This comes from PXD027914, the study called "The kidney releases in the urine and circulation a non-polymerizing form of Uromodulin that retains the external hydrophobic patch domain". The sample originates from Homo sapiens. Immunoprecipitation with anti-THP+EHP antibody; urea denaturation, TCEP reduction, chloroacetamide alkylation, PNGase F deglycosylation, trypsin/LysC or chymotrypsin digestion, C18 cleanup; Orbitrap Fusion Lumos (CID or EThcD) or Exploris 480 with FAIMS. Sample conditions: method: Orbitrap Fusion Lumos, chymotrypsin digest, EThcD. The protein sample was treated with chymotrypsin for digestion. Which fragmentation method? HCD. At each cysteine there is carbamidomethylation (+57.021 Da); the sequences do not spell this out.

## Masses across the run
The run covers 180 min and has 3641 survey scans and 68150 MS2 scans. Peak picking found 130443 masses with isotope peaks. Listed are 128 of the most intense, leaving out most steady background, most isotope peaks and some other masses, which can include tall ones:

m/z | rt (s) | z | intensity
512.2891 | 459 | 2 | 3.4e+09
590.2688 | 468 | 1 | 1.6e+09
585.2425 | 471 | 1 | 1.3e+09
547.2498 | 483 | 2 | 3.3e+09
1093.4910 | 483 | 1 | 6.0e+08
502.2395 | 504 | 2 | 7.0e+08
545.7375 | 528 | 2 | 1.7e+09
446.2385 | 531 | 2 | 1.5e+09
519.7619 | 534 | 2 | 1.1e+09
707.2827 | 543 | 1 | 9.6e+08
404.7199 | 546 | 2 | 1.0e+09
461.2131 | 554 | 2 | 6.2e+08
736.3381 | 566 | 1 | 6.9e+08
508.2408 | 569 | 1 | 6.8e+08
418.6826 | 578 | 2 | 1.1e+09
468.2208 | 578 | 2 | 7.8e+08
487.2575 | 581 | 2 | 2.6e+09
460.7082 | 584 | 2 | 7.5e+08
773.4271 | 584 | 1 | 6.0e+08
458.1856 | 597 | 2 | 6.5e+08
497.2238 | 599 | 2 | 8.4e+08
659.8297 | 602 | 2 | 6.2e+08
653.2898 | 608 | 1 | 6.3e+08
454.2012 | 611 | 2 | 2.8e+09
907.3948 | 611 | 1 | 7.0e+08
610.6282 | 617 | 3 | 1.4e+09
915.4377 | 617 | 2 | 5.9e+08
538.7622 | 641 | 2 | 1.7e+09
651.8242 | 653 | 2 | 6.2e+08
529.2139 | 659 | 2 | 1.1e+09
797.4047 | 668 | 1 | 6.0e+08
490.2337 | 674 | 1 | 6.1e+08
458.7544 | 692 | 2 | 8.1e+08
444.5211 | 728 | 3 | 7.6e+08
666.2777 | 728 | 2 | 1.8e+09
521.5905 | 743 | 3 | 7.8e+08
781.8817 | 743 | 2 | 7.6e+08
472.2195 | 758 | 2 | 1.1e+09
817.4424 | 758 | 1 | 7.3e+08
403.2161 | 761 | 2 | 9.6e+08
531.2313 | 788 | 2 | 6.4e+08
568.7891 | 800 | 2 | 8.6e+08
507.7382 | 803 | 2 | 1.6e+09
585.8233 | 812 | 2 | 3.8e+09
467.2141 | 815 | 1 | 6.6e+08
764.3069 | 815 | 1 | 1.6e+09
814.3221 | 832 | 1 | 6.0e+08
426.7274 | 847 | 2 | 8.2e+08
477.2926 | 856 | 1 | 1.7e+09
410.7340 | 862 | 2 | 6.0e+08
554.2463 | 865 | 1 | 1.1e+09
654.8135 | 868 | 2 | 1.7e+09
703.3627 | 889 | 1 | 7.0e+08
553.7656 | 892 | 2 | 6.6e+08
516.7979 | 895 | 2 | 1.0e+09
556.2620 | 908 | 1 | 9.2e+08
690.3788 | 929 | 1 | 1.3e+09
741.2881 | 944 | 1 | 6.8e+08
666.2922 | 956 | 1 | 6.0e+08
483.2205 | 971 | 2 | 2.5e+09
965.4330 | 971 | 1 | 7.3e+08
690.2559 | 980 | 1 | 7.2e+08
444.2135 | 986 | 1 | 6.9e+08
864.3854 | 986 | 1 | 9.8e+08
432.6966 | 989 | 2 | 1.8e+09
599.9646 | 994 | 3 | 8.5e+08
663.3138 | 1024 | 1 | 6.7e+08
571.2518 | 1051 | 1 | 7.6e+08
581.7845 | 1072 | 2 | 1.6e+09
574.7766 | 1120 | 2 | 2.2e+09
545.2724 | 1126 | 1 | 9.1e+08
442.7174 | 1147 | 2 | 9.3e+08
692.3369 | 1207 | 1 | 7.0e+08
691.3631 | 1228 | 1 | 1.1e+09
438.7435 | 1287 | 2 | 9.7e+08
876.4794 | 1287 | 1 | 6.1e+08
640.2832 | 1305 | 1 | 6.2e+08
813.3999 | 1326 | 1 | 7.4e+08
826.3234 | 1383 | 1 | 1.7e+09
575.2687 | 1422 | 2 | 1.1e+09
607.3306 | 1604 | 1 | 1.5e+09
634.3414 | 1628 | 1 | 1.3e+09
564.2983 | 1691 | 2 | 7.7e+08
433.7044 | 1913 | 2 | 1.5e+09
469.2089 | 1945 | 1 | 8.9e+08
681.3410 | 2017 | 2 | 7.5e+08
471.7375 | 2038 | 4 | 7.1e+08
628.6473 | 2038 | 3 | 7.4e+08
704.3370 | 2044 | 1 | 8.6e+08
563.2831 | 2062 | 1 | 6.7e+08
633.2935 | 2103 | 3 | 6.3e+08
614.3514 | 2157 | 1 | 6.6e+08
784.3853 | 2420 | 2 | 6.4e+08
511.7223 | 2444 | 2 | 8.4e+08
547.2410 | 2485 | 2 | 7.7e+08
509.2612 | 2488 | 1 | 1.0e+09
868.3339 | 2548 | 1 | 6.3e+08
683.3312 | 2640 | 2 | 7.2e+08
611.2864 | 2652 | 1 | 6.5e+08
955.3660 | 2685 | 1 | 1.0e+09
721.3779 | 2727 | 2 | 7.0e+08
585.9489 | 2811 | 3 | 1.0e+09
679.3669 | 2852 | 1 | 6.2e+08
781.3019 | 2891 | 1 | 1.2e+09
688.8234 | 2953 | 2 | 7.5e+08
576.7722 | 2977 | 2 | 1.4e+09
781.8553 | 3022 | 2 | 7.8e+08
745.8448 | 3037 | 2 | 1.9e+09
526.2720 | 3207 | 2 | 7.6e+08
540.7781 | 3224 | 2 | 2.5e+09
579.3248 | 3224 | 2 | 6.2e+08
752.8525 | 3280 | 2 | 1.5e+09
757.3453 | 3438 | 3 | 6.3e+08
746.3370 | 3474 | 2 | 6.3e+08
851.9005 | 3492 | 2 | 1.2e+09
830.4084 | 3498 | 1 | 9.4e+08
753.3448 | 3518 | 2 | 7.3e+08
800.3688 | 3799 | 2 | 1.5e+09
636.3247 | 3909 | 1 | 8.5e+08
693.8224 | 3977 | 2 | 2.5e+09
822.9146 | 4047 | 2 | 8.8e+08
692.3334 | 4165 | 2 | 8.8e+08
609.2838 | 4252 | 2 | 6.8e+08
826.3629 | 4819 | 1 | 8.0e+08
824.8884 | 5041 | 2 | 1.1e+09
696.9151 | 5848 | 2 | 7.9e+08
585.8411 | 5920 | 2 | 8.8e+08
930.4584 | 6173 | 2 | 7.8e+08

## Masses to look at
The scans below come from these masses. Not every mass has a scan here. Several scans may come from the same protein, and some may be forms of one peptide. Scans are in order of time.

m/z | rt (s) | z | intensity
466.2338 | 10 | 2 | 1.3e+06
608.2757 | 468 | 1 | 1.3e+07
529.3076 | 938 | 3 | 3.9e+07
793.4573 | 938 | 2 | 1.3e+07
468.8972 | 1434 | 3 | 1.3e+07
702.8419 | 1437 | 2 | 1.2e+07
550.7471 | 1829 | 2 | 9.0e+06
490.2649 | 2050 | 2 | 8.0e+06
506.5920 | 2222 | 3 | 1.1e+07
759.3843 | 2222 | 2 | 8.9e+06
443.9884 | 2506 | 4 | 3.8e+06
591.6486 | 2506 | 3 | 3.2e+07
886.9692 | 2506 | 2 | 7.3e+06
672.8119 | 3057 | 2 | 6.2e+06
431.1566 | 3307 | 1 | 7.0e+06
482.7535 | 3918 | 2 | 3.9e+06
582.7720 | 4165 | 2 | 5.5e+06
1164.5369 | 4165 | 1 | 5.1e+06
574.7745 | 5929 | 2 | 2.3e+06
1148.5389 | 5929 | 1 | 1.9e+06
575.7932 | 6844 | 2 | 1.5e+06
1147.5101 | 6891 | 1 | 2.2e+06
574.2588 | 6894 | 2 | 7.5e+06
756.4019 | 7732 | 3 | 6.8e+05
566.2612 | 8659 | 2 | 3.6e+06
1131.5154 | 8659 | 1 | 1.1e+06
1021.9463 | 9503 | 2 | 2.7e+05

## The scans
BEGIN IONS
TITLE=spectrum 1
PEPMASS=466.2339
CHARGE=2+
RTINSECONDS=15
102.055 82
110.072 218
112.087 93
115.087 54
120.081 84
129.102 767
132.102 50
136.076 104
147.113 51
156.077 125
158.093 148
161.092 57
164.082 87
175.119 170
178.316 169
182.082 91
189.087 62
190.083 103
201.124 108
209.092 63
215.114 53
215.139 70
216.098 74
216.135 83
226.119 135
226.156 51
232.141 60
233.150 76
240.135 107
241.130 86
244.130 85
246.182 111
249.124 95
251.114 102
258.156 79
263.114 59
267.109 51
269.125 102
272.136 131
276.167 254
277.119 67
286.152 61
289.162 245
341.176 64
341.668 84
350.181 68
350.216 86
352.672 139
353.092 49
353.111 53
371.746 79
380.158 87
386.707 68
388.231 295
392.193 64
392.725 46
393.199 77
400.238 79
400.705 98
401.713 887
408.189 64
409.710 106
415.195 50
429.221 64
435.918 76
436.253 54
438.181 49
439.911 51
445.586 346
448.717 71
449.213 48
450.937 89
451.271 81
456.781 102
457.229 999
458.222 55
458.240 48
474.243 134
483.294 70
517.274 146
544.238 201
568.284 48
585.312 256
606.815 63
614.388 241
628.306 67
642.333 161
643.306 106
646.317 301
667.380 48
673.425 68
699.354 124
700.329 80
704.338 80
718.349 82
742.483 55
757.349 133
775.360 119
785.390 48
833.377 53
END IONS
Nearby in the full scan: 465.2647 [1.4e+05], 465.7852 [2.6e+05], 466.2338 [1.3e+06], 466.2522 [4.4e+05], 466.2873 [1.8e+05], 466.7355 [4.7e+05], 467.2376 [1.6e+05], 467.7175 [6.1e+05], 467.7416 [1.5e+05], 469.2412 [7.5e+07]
Suggested sequence: EREEVGGR
How sure: almost certain
Competing matches: none close
Assignments: 102.06 a1, 112.09 immonium R-NH3, 158.09 y1-NH3, 175.12 y1, 215.11 y2-NH3, 232.14 y2, 258.16 a2, 269.13 b2-NH3, 272.14 y3-NH3, 286.15 b2, 289.16 y3, 388.23 y4, 393.20 y7-NH3++, 401.71 y7++, 415.20 b3, 457.23 parent-H2O++, 517.27 y5, 544.24 b4, 628.31 y6-H2O, 643.31 b5, 646.32 y6, 700.33 b6, 757.35 b7, 785.39 y7-NH3

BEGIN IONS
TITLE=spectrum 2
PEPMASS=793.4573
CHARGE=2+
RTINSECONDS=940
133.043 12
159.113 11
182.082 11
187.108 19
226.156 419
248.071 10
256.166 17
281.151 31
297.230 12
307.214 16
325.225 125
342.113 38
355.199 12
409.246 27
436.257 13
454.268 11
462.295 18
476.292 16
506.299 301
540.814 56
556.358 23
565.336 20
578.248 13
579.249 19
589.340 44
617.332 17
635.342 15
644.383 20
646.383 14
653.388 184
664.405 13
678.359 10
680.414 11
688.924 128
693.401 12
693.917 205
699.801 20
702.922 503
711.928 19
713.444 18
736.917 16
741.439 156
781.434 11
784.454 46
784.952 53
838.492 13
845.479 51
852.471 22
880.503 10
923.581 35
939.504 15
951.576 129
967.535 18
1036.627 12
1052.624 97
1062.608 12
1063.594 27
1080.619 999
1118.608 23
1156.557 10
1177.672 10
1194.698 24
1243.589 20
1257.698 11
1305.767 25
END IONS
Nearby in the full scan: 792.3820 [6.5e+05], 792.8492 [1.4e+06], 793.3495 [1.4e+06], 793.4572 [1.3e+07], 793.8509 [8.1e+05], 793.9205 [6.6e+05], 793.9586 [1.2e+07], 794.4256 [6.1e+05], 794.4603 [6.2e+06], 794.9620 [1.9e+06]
Suggested sequence: ISKARGQPLEPKVY
How sure: almost certain
Competing matches: none close
Assignments: 182.08 y1, 226.16 internal-PK, 281.15 y2, 325.23 internal-PKV, 355.20 internal-EPK, 409.25 y3, 454.27 internal-EPKV, 476.29 b9++, 506.30 y4, 540.81 b10++, 556.36 b5, 565.34 internal-PLEPK, 589.34 b11++, 617.33 y5-H2O, 635.34 y5, 644.38 b12-H2O++, 653.39 b12++, 664.41 internal-PLEPKV, 693.40 y12++, 693.92 b13-H2O++, 702.92 b13++, 713.44 a7, 736.92 y13++, 741.44 b7, 784.45 parent-H2O++, 784.95 parent-NH3++, 838.49 b8, 845.48 y7, 923.58 a9, 951.58 b9, 1052.62 a10, 1062.61 b10-H2O, 1063.59 b10-NH3, 1080.62 b10, 1177.67 b11, 1257.70 y11, 1305.77 b12

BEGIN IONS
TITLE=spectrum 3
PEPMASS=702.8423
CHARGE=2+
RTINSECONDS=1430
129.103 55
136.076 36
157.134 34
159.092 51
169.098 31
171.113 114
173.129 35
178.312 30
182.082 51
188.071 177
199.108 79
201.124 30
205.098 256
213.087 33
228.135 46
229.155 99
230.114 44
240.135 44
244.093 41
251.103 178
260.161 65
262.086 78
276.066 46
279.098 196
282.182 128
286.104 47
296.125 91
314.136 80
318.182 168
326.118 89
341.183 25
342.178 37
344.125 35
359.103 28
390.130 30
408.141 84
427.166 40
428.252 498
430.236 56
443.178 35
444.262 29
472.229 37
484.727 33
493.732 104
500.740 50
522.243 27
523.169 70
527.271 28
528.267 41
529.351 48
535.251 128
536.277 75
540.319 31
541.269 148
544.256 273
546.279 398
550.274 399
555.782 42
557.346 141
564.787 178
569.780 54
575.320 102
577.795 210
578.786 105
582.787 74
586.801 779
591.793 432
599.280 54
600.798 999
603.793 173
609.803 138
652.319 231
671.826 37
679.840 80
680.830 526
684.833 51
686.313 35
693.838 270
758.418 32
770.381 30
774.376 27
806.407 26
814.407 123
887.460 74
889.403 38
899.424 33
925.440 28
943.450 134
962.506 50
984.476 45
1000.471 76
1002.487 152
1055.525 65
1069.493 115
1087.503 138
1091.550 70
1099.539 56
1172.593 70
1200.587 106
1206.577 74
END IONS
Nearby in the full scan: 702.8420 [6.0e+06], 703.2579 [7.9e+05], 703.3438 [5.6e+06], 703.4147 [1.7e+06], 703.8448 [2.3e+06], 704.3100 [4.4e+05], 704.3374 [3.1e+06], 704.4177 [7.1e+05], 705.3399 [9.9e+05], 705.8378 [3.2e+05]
Suggested sequence: TPDERSKEGSIW
How sure: almost certain
Competing matches: none close
Assignments: 159.09 immonium W, 171.11 a2, 173.13 internal-SI-CO, 199.11 b2, 201.12 internal-SI, 205.10 y1, 213.09 internal-PD, 296.13 b3-H2O, 314.14 b3, 318.18 y2, 443.18 b4, 472.23 b8++, 500.74 b9++, 535.25 b10-H2O++, 544.26 b10++, 546.28 y9++, 591.79 b11-H2O++, 599.28 b5, 600.80 b11++, 603.79 y10++, 652.32 y11++, 686.31 b6, 693.84 parent-H2O++, 806.41 y7, 814.41 b7, 925.44 b8-H2O, 943.45 b8, 962.51 y8, 1000.47 b9, 1069.49 b10-H2O, 1087.50 b10, 1091.55 y9, 1172.59 a11, 1200.59 b11, 1206.58 y10

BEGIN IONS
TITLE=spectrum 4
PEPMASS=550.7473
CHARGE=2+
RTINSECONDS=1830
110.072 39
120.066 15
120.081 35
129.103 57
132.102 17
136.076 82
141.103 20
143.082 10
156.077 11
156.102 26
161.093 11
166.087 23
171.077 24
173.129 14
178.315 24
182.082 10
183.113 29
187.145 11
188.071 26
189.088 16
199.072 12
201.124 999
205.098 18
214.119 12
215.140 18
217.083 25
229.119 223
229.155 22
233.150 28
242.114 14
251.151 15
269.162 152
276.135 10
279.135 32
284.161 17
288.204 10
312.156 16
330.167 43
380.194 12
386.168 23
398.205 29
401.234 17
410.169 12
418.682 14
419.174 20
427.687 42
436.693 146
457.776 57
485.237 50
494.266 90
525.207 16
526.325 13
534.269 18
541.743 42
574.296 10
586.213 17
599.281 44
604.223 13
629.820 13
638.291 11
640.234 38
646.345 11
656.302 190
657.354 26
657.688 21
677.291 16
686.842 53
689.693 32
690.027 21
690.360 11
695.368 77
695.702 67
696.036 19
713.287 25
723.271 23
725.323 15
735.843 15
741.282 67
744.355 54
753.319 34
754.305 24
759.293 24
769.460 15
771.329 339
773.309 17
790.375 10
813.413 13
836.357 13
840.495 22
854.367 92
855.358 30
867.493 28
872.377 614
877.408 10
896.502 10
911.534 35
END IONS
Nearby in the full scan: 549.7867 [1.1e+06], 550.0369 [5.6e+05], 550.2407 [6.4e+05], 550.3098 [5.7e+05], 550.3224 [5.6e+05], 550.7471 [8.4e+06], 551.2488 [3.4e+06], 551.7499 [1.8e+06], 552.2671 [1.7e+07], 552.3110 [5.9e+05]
Suggested sequence: DITDGNSEHL
How sure: almost certain
Competing matches: none close
Assignments: 110.07 immonium H, 132.10 y1, 187.15 internal-IT-CO, 189.09 internal-TD-CO, 199.07 internal-TD-H2O, 201.12 a2, 215.14 internal-IT, 217.08 internal-TD, 229.12 b2, 251.15 y2-H2O, 269.16 y2, 312.16 b3-H2O, 330.17 b3, 380.19 y3-H2O, 386.17 y7++, 398.21 y3, 427.69 y8-H2O++, 436.69 y8++, 485.24 y4, 541.74 parent-H2O++, 599.28 y5, 638.29 y6-H2O, 656.30 y6, 753.32 y7-H2O, 754.31 y7-NH3, 771.33 y7, 854.37 y8-H2O, 855.36 y8-NH3, 872.38 y8

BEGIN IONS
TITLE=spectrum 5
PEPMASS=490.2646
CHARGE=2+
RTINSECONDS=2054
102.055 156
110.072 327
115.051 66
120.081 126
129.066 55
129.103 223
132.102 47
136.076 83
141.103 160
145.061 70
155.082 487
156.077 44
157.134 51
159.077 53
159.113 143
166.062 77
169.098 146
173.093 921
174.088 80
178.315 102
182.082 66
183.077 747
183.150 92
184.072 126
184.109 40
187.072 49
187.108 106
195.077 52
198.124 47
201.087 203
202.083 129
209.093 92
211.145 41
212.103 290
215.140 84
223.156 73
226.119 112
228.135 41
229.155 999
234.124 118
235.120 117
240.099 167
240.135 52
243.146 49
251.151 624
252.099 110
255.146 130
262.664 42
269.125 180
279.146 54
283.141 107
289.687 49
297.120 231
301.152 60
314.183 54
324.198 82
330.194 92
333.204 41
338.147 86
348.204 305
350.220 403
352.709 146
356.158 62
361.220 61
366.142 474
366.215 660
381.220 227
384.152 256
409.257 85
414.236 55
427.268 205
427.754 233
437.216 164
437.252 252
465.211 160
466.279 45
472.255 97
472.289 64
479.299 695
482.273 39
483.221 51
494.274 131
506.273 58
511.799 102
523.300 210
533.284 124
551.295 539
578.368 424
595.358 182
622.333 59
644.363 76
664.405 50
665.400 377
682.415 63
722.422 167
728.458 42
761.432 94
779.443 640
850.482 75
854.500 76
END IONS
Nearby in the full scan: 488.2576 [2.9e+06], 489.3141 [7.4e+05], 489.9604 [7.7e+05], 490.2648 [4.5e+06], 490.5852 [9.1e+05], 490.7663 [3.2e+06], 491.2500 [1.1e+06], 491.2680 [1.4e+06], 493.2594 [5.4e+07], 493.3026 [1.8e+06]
Suggested sequence: EAGGSVIHPL
How sure: almost certain
Competing matches: none close
Assignments: 102.06 a1, 110.07 immonium H, 115.05 internal-GG, 129.07 internal-AG, 132.10 y1, 145.06 internal-GS, 159.11 internal-SV-CO, 169.10 internal-SV-H2O, 173.09 a2, 183.08 b2-H2O, 184.07 internal-GGS-H2O, 187.11 internal-SV, 201.09 b2, 202.08 internal-GGS, 211.15 y2-H2O, 223.16 internal-IH-CO, 229.16 y2, 235.12 internal-HP, 240.10 b3-H2O, 251.15 internal-IH, 289.69 y5++, 297.12 b4-H2O, 301.15 internal-GGSV, 324.20 y6-H2O++, 333.20 y6++, 348.20 y3-H2O, 350.22 internal-VIH, 352.71 y7-H2O++, 366.22 y3, 381.22 y8-H2O++, 384.15 b5-H2O, 437.25 internal-SVIH, 479.30 y4, 483.22 b6-H2O, 578.37 y5, 665.40 y6, 722.42 y7, 761.43 y8-H2O, 779.44 y8, 850.48 y9

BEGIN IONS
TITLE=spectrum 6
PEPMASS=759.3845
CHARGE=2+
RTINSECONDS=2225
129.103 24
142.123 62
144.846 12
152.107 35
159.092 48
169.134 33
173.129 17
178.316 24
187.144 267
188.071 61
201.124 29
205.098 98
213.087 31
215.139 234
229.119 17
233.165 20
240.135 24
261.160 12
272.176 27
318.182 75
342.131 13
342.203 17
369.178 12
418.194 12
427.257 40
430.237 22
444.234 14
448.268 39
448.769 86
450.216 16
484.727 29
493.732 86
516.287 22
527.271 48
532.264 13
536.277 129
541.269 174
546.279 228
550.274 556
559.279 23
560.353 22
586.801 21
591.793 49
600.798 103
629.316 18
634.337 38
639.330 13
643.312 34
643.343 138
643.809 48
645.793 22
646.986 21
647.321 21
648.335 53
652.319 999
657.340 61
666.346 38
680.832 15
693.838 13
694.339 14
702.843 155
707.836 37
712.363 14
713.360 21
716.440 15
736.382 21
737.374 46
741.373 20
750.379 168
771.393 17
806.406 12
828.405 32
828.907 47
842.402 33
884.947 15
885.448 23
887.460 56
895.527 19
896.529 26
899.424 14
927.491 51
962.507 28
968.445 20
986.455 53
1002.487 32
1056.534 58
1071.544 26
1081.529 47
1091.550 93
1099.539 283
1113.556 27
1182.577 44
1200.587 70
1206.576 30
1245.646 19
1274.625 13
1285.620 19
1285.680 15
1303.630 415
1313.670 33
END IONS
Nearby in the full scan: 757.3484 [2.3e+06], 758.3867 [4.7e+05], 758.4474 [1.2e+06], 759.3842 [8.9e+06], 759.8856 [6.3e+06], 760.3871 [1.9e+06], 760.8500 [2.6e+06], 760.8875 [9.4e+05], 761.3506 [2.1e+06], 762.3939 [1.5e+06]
Against scan 3, the neutral mass is about 113.08 Da heavier. The peaks in common include scan 3's y1, y2, y7, y8, y9, y9++, y10 and y11++. Shifted by that mass: that scan's b5 to 712.36 (b6 here), b7 to 927.49 (b8 here), b8 to 1056.53 (b9 here), b9 to 1113.56 (b10 here), b10 to 1200.59 (b11 here).
Suggested sequence: LTPDERSKEGSIW
How sure: almost certain
Competing matches: none close
Assignments: 159.09 immonium W, 173.13 internal-SI-CO, 187.14 a2, 201.12 internal-SI, 205.10 y1, 213.09 internal-PD, 215.14 b2, 318.18 y2, 342.13 internal-PDE, 546.28 y9++, 591.79 b11-H2O++, 600.80 b11++, 643.31 y11-H2O++, 643.81 y11-NH3++, 648.34 b12-H2O++, 652.32 y11++, 657.34 b12++, 693.84 y12-H2O++, 694.34 y12-H2O++ isotope, 702.84 y12++, 712.36 b6, 713.36 internal-PDERSK, 750.38 parent-H2O++, 806.41 y7, 927.49 b8, 962.51 y8, 1056.53 b9, 1091.55 y9, 1113.56 b10, 1182.58 b11-H2O, 1200.59 b11, 1206.58 y10, 1285.62 y11-H2O, 1285.68 a12, 1303.63 y11, 1313.67 b12

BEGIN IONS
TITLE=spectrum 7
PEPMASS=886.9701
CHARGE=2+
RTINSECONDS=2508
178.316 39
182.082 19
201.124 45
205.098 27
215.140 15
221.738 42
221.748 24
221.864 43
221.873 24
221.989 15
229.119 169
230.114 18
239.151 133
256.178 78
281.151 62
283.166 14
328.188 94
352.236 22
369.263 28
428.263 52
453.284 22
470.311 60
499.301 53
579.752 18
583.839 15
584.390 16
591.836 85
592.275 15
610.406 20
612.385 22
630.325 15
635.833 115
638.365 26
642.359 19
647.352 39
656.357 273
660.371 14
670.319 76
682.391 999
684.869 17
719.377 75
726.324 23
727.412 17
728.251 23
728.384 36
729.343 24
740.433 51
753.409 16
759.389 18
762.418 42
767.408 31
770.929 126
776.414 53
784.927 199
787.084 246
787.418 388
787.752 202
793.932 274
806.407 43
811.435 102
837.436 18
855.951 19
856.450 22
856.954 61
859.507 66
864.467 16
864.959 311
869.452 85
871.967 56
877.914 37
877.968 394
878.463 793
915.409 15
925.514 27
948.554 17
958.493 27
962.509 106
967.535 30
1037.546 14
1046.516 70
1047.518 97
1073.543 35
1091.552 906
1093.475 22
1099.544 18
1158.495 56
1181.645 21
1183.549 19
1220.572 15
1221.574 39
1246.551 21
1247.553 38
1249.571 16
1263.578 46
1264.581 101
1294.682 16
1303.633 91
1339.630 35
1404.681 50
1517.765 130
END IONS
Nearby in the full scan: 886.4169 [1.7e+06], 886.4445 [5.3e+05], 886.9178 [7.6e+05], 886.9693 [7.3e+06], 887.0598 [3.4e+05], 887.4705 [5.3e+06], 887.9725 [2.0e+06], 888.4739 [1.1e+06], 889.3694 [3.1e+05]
Relative to scan 6, this peptide measures about 255.17 Da heavier. Shared peaks include that scan's y1, y7, y8, y9 and y11. Shifted by that mass, divided by the ion's charge: that scan's b2 to 470.31 (b4 here), b6 to 967.54 (b8 here), b11++ to 728.38 (b13++ here), b12++ to 784.93 (b14++ here).
Suggested sequence: VRLTPDERSKEGSIW
How sure: almost certain
Competing matches: none close
Assignments: 201.12 internal-SI, 205.10 y1, 215.14 internal-LT, 239.15 b2-NH3, 256.18 b2, 352.24 b3-NH3, 369.26 b3, 453.28 b4-NH3, 470.31 b4, 591.84 b10++, 647.35 b11-H2O++, 656.36 b11++, 682.39 b6, 684.87 b12++, 719.38 y6, 728.38 b13++, 759.39 y13++, 776.41 b14-NH3++, 784.93 b14++, 806.41 y7, 811.44 b7, 837.44 y14++, 877.97 parent-H2O++, 878.46 parent-NH3++, 962.51 y8, 967.54 b8, 1037.55 b9-NH3, 1073.54 y9-H2O, 1091.55 y9, 1294.68 b11-NH3, 1303.63 y11, 1404.68 y12, 1517.77 y13

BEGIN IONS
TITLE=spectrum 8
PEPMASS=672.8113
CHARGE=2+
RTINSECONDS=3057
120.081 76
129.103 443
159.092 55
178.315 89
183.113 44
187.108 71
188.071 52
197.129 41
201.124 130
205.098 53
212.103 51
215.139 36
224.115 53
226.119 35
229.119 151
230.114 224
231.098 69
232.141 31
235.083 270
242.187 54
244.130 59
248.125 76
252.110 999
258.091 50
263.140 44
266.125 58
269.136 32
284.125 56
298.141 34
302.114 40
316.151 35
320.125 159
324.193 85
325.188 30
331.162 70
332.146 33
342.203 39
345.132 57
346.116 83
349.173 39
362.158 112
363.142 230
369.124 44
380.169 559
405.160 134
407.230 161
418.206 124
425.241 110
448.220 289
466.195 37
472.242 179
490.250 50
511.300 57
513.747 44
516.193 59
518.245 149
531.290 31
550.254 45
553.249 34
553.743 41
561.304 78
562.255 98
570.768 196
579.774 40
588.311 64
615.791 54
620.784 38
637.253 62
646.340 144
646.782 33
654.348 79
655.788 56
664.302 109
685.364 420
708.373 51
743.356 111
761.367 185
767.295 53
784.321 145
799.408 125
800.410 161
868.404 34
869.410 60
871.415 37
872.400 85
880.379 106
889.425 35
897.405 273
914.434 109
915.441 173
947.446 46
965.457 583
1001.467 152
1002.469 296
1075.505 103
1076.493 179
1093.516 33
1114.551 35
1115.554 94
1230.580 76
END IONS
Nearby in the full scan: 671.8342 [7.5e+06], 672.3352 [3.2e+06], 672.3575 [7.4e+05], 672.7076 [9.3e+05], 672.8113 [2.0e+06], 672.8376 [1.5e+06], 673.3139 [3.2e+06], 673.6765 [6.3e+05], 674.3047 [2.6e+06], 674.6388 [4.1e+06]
Suggested sequence: NHQPCFLKDW
How sure: almost certain
Competing matches: none close
Assignments: 120.08 immonium F, 159.09 immonium W, 205.10 y1, 224.12 a2, 226.12 internal-QP, 235.08 b2-NH3, 242.19 internal-LK, 244.13 internal-KD, 252.11 b2, 258.09 internal-PC, 266.13 internal-HQ, 302.11 y2-H2O, 320.13 y2, 362.16 b3-H2O, 363.14 b3-NH3, 380.17 b3, 405.16 internal-PCF, 448.22 y3, 518.25 internal-PCFL, 561.30 y4, 562.26 b9-NH3++, 570.77 b9++, 615.79 y9++, 637.25 b5, 646.34 internal-PCFLK, 664.30 parent-NH3++, 708.37 y5, 761.37 internal-PCFLKD, 767.30 b6-NH3, 784.32 b6, 868.40 y6, 869.41 a7, 880.38 b7-NH3, 897.41 b7, 947.45 y7-H2O, 965.46 y7, 1075.51 y8-H2O, 1076.49 y8-NH3, 1093.52 y8, 1230.58 y9

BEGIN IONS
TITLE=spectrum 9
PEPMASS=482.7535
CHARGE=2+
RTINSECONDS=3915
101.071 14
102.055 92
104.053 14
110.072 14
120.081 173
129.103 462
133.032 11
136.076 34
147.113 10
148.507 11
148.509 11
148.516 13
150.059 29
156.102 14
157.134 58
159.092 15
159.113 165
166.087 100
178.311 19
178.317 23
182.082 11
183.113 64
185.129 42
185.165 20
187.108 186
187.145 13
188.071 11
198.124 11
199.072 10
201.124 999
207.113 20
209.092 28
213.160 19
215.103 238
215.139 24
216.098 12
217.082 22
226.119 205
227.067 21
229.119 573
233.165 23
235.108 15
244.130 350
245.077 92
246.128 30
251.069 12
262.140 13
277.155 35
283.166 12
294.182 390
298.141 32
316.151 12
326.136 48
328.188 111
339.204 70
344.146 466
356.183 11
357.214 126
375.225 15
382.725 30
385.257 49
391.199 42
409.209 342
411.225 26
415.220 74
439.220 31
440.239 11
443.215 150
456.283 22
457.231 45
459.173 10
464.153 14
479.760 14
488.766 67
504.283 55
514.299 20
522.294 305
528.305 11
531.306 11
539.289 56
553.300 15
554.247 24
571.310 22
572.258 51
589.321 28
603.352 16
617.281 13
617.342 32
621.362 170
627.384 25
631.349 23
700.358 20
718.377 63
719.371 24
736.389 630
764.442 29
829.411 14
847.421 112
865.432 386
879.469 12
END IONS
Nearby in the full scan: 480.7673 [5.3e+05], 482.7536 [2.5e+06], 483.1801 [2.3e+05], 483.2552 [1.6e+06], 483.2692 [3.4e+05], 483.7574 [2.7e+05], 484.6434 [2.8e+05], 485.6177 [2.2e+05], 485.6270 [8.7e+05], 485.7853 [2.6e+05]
Suggested sequence: VEDVLDKF
How sure: almost certain
Competing matches: none close
Assignments: 102.06 immonium E, 120.08 immonium F, 166.09 y1, 185.17 internal-VL-CO, 201.12 a2, 213.16 internal-VL, 215.10 internal-DV, 217.08 internal-ED-CO, 227.07 internal-ED-H2O, 229.12 b2, 244.13 internal-DK, 245.08 internal-ED, 277.16 y2-NH3, 294.18 y2, 316.15 a3, 326.14 b3-H2O, 328.19 internal-DVL, 344.15 b3, 357.21 internal-LDK, 391.20 y3-H2O, 409.21 y3, 415.22 a4, 443.22 b4, 456.28 internal-VLDK, 457.23 internal-EDVL, 504.28 y4-H2O, 522.29 y4, 603.35 y5-H2O, 621.36 y5, 718.38 y6-H2O, 736.39 y6, 847.42 y7-H2O, 865.43 y7
Apparently also in the isolation window: SVAITPDHLEPRL, charge 3, m/z 483.27; its peaks: 187.11 b2, 385.26 y3, 514.30 y4, 627.38 y5, 764.44 y6, 879.47 y7

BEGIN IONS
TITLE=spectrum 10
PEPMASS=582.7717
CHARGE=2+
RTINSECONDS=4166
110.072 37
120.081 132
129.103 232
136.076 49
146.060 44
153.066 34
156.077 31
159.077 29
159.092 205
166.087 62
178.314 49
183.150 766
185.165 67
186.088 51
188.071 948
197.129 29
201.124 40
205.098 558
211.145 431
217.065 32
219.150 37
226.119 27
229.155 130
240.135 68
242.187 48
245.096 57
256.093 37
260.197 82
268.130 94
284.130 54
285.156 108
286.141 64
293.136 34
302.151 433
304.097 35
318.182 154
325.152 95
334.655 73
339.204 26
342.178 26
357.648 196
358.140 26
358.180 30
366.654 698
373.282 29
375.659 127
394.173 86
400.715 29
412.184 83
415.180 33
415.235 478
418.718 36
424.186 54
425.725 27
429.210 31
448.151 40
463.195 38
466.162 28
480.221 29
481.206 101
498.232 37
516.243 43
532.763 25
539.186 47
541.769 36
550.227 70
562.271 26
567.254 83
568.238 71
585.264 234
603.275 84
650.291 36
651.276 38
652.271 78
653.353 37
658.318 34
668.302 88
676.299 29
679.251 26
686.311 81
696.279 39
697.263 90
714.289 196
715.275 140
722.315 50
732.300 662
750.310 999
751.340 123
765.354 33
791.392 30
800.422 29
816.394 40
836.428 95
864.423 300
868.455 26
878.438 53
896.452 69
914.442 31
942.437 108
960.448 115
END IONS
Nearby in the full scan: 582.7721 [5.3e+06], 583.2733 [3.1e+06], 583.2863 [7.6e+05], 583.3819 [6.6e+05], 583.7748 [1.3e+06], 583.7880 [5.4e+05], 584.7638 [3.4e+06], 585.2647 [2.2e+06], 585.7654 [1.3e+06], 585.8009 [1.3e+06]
Suggested sequence: QGVGSSSM(ox)PLW
How sure: almost certain
Competing matches: none close
Assignments: 159.09 immonium W, 186.09 b2, 205.10 y1, 268.13 b3-NH3, 285.16 b3, 318.18 y2, 325.15 b4-NH3, 342.18 b4, 358.18 internal-M(ox)PL, 412.18 b5-NH3, 415.24 y3, 429.21 b5, 498.23 b6-H2O, 516.24 b6, 562.27 y4, 585.26 b7-H2O, 603.28 b7, 686.31 b8-CH4SO, 722.32 a8, 732.30 b8-H2O, 750.31 b8, 816.39 y8-CH4SO, 896.45 b10-CH4SO, 942.44 b10-H2O, 960.45 b10

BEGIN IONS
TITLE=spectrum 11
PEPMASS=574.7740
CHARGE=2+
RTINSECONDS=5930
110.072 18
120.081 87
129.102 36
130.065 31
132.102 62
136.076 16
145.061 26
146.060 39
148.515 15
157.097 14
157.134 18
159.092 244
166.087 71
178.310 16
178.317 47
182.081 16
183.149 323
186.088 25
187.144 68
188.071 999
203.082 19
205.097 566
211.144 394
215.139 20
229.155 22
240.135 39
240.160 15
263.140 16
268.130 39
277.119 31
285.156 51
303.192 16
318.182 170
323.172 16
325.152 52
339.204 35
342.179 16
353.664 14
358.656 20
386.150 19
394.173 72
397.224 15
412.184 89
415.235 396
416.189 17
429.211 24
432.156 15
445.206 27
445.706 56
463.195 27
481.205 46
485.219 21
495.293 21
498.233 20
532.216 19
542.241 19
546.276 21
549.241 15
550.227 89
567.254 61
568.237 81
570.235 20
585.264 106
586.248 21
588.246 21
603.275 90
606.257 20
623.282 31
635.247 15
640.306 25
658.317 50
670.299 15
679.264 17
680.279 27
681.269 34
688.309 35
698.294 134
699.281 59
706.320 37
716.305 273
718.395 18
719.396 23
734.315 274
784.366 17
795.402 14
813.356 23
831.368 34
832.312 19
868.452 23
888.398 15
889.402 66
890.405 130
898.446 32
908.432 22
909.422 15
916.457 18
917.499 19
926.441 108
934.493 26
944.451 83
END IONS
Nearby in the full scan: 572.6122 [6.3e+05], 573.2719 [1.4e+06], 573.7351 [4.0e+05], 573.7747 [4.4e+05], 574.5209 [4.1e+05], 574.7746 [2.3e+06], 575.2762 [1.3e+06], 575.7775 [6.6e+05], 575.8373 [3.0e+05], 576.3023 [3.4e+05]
Relative to scan 10, this peptide measures about 16.00 Da lighter. Shared peaks include that scan's b2, b3, b4, b5, b7, y1, y2 and y3. Moved by the same mass: that scan's b8 to 734.32, b10 to 944.45, y4 to 546.28.
Suggested sequence: QGVGSSSMPLW
How sure: almost certain
Competing matches: none close
Assignments: 159.09 immonium W, 186.09 b2, 205.10 y1, 268.13 b3-NH3, 285.16 b3, 318.18 y2, 325.15 b4-NH3, 342.18 b4, 397.22 y3-H2O, 412.18 b5-NH3, 415.24 y3, 429.21 b5, 498.23 b6-H2O, 546.28 y4, 585.26 b7-H2O, 586.25 b7-NH3, 603.28 b7, 706.32 a8, 716.31 b8-H2O, 734.32 b8, 813.36 b9-H2O, 831.37 b9, 916.46 a10, 926.44 b10-H2O, 944.45 b10

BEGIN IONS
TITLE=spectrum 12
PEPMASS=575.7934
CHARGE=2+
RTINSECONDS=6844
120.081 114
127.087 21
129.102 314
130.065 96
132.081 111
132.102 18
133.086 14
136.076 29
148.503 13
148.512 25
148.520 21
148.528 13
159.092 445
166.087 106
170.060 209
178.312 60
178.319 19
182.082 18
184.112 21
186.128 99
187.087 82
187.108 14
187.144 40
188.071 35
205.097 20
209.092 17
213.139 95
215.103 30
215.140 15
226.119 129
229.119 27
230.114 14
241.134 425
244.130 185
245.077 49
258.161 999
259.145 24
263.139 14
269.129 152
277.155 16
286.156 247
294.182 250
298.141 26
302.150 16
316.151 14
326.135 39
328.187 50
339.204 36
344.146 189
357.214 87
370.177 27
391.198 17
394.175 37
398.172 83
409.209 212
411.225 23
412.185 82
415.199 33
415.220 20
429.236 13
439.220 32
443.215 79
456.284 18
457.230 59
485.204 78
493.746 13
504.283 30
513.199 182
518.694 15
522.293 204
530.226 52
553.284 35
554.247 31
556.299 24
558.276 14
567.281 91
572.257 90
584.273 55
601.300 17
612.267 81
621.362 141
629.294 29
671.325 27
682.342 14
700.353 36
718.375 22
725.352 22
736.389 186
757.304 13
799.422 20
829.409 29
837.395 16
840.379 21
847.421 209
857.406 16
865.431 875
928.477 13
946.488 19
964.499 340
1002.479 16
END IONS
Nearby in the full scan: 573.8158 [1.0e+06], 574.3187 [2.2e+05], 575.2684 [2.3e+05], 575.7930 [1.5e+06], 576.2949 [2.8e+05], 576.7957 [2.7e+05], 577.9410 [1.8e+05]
Relative to scan 9, this peptide measures about 186.08 Da heavier. The peaks in common include that scan's y1, y2, y3, y4, y5, y6 and y7. Shifted by that mass: that scan's b2 to 415.20 (b3 here), b3 to 530.23 (b4 here), b4 to 629.29 (b5 here).
Suggested sequence: WVEDVLDKF
How sure: almost certain
Competing matches: none close
Assignments: 120.08 immonium F, 159.09 immonium W, 166.09 y1, 187.11 internal-DV-CO, 215.10 internal-DV, 229.12 internal-VE, 244.13 internal-DK, 245.08 internal-ED, 258.16 a2, 277.16 y2-NH3, 286.16 b2, 294.18 y2, 326.14 internal-VED-H2O, 328.19 internal-DVL, 344.15 internal-VED, 357.21 internal-LDK, 391.20 y3-H2O, 409.21 y3, 415.20 b3, 443.22 internal-VEDV, 456.28 internal-VLDK, 457.23 internal-EDVL, 504.28 y4-H2O, 522.29 y4, 530.23 b4, 567.28 parent-NH3++, 601.30 a5, 621.36 y5, 629.29 b5, 718.38 y6-H2O, 736.39 y6, 829.41 a7, 847.42 y7-H2O, 857.41 b7, 865.43 y7, 946.49 y8-H2O, 964.50 y8

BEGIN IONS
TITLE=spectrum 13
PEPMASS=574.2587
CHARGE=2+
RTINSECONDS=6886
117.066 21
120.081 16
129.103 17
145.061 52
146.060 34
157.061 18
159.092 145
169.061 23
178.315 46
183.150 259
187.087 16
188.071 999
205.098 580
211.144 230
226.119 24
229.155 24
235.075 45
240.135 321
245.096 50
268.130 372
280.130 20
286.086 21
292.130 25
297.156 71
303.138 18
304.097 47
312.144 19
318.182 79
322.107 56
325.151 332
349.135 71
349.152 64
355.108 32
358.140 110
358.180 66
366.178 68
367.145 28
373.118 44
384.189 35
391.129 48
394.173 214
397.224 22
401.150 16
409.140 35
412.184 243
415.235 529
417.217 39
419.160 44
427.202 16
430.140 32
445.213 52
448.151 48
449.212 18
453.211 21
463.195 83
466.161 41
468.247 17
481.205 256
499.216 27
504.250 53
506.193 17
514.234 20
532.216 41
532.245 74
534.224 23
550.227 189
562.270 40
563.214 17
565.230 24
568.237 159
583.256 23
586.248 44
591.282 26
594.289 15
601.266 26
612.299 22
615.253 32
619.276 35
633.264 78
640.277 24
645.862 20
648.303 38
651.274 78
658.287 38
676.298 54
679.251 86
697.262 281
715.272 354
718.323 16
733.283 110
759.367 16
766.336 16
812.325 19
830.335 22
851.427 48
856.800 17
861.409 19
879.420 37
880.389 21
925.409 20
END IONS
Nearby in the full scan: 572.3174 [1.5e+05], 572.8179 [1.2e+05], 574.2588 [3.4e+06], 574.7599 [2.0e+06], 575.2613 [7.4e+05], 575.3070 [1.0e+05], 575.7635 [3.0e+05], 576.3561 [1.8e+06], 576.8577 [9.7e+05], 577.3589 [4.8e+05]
Compared with scan 10, this peptide measures about 17.03 Da lighter. Recurring here: that scan's y1, y2, y3 and y4. Shifted by that mass: scan 10's b2 to 169.06, b3 to 268.13, b4 to 325.15, b5 to 412.18, b6 to 499.22.
Suggested sequence: (pyro)-QGVGSSSM(ox)PLW
How sure: almost certain
Competing matches: none close
Assignments: 117.07 internal-GS-CO, 145.06 internal-GS, 159.09 immonium W, 169.06 b2, 183.15 internal-PL-CO, 187.09 y1-H2O, 205.10 y1, 211.14 internal-PL, 235.08 internal-SM(ox), 240.14 a3, 245.10 internal-M(ox)P, 268.13 b3, 297.16 a4, 304.10 internal-SSM(ox)-H2O, 318.18 y2, 322.11 internal-SSM(ox), 325.15 b4, 358.18 internal-M(ox)PL, 384.19 a5, 394.17 b5-H2O, 397.22 y3-H2O, 409.14 internal-SSSM(ox), 412.18 b5, 415.24 y3, 419.16 internal-SSM(ox)P, 445.21 internal-SM(ox)PL, 481.21 b6-H2O, 499.22 b6, 562.27 y4, 568.24 b7-H2O, 586.25 b7, 715.27 b8-H2O, 718.32 y6-H2O, 733.28 b8, 759.37 y7-CH4SO, 766.34 b9-CH4SO, 812.33 b9-H2O, 830.34 b9, 879.42 b10-CH4SO, 880.39 y8, 925.41 b10-H2O

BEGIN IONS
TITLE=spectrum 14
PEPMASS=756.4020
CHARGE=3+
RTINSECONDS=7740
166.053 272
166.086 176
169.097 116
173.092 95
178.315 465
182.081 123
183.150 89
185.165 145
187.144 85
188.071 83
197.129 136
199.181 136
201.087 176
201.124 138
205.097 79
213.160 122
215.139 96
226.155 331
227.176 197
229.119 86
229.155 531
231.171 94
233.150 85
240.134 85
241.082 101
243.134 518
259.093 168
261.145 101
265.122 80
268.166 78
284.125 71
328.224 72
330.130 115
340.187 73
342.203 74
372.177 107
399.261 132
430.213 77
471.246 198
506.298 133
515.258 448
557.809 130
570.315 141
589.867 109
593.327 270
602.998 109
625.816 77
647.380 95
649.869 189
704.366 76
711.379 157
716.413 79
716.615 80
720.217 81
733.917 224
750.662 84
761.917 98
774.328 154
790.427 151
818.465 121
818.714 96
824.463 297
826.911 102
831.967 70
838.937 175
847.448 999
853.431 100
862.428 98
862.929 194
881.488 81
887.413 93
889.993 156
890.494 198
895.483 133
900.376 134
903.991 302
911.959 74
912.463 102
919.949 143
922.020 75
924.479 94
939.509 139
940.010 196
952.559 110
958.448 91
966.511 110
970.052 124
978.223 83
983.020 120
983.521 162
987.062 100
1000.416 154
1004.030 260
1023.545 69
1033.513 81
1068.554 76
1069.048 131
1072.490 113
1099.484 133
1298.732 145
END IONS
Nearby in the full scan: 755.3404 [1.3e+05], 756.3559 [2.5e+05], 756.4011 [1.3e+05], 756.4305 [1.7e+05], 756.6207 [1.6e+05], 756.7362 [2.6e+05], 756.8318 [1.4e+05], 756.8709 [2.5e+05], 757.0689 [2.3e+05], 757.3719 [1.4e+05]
Suggested sequence: VRGSDPVLKLLDDNGNIAEEL
How sure: almost certain
Competing matches: none close
Assignments: 243.13 y2-H2O, 261.15 y2, 330.13 internal-AEE, 342.20 internal-LLD, 372.18 y3-H2O, 515.26 b5, 589.87 b11++, 647.38 b12++, 711.38 b7, 761.92 b14++, 790.43 b15++, 824.46 b8, 838.94 b16-NH3++, 847.45 b16++, 895.48 b17-NH3++, 903.99 b17++, 939.51 b18++, 940.01 b18++ isotope, 952.56 b9, 1004.03 b19++, 1068.55 b20++, 1069.05 b20++ isotope

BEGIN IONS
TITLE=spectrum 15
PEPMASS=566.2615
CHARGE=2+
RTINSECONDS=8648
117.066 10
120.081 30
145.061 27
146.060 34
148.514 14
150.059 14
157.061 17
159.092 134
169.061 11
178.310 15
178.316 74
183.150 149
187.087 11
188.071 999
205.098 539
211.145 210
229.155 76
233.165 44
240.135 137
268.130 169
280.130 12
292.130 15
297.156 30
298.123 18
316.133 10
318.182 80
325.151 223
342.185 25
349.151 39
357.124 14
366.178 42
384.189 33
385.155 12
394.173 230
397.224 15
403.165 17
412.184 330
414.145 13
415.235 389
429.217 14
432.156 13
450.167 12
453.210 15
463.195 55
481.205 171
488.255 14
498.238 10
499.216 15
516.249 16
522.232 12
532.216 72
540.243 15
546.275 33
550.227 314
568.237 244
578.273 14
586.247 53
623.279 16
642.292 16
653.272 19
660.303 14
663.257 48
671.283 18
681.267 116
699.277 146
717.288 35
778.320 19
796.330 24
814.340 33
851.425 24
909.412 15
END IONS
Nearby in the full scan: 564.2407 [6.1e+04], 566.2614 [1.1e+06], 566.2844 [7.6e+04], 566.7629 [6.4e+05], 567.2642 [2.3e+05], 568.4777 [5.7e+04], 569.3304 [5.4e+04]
Compared with scan 13, this peptide measures about 15.99 Da lighter. The peaks in common include scan 13's b3, b4, b5, b6, b7, y1, y2 and y3. Moved by the same mass: scan 13's b8 to 717.29, b9 to 814.34, y4 to 546.28.
Suggested sequence: (pyro)-QGVGSSSMPLW
How sure: almost certain
Competing matches: none close
Assignments: 117.07 internal-GS-CO, 145.06 internal-GS, 159.09 immonium W, 169.06 b2, 183.15 internal-PL-CO, 187.09 y1-H2O, 205.10 y1, 211.15 internal-PL, 240.14 a3, 268.13 b3, 297.16 a4, 298.12 internal-SMP-H2O, 316.13 internal-SMP, 318.18 y2, 325.15 b4, 342.19 internal-MPL, 384.19 a5, 394.17 b5-H2O, 397.22 y3-H2O, 403.17 internal-SSMP, 412.18 b5, 415.24 y3, 429.22 internal-SMPL, 481.21 b6-H2O, 499.22 b6, 546.28 y4, 568.24 b7-H2O, 586.25 b7, 699.28 b8-H2O, 717.29 b8, 796.33 b9-H2O, 814.34 b9, 909.41 b10-H2O

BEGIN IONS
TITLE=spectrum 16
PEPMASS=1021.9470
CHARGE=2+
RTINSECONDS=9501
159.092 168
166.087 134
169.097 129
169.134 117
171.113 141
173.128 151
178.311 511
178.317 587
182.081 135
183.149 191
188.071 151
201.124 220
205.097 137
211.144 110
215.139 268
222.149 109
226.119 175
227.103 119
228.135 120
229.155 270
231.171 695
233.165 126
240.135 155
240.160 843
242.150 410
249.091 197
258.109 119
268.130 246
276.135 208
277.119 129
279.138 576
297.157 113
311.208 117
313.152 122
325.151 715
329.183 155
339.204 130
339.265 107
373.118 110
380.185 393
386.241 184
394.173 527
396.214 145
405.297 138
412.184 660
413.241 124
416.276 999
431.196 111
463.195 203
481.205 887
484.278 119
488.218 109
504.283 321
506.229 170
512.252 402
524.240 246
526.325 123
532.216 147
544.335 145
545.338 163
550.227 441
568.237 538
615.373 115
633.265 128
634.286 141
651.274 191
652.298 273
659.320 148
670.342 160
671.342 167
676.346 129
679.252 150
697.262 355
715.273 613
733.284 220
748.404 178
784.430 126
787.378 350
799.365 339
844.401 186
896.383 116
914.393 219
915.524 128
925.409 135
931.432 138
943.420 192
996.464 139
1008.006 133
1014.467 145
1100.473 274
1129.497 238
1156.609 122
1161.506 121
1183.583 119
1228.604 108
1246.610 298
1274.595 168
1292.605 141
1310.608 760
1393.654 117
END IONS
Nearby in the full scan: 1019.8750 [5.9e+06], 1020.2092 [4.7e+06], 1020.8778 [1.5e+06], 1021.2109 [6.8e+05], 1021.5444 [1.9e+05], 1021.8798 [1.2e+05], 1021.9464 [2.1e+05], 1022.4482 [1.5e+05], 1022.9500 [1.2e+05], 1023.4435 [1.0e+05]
Against scan 13, this peptide measures about 895.38 Da heavier. Shared peaks include that scan's b3, b4, b5 and b8. Shifted by that mass: that scan's y1 to 1100.47 (y9 here), y3 to 1310.61 (y11 here).
Suggested sequence: (pyro)-QGVGSSSM(ox)PLWDFQGSTM(ox)L
How sure: almost certain
Competing matches: none close
Assignments: 159.09 immonium W, 215.14 y2-CH4SO, 240.14 a3, 268.13 b3, 279.14 y2, 297.16 a4, 325.15 b4, 380.19 y3, 394.17 b5-H2O, 412.18 b5, 481.21 b6-H2O, 506.23 y5-H2O, 512.25 internal-PLWD, 524.24 y5, 568.24 b7-H2O, 634.29 y6-H2O, 652.30 y6, 659.32 internal-PLWDF, 715.27 b8-H2O, 733.28 b8, 787.38 internal-PLWDFQ, 799.37 y7, 896.38 y8-H2O, 914.39 y8, 925.41 b10-H2O, 943.42 b10, 1100.47 y9, 1129.50 b11, 1246.61 y11-CH4SO, 1292.61 y11-H2O, 1310.61 y11, 1393.65 y12-CH4SO

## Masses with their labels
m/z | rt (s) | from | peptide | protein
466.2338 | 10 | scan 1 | EREEVGGR | PCYOX1
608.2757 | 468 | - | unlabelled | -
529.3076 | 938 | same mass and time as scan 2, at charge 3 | ISKARGQPLEPKVY | -
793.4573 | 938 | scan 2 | ISKARGQPLEPKVY | -
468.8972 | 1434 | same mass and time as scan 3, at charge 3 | TPDERSKEGSIW | LMAN2
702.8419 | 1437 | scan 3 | TPDERSKEGSIW | LMAN2
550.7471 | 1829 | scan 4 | DITDGNSEHL | LMAN2
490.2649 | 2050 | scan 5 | EAGGSVIHPL | PCYOX1
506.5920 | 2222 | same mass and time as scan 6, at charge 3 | LTPDERSKEGSIW | LMAN2
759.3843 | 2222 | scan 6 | LTPDERSKEGSIW | LMAN2
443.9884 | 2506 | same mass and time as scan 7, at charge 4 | VRLTPDERSKEGSIW | LMAN2
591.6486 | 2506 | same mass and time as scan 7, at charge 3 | VRLTPDERSKEGSIW | LMAN2
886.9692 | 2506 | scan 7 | VRLTPDERSKEGSIW | LMAN2
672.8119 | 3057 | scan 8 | NHQPCFLKDW | LMAN2
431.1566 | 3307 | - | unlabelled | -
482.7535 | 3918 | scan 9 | VEDVLDKF | PCYOX1
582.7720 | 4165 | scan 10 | QGVGSSSM(ox)PLW | LMAN2
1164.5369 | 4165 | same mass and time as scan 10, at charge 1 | QGVGSSSM(ox)PLW | LMAN2
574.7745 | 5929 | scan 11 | QGVGSSSMPLW | LMAN2
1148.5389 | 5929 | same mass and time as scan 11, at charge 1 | QGVGSSSMPLW | LMAN2
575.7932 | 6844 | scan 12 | WVEDVLDKF | PCYOX1
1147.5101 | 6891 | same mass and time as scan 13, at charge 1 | (pyro)-QGVGSSSM(ox)PLW | LMAN2
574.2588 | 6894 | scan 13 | (pyro)-QGVGSSSM(ox)PLW | LMAN2
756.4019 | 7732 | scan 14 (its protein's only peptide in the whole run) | VRGSDPVLKLLDDNGNIAEEL | SELENOF (rests on one peptide)
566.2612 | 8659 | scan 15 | (pyro)-QGVGSSSMPLW | LMAN2
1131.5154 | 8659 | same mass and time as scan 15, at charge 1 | (pyro)-QGVGSSSMPLW | LMAN2
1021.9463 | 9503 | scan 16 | (pyro)-QGVGSSSM(ox)PLWDFQGSTM(ox)L | LMAN2

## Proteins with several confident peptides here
- Scans 1, 5, 9 and 12: 4 peptides of Prenylcysteine oxidase 1 (PCYOX1, Q9UHG3). These scans cover residues 67-74, 86-95 and 155-163 of its 505 residues.
- Scans 3, 4, 6, 7, 8, 10, 11, 13, 15 and 16: 7 peptides of Vesicular integral-membrane protein VIP36 (LMAN2, Q12907). These scans cover residues 45-54, 65-83 and 88-112 of its 356 residues.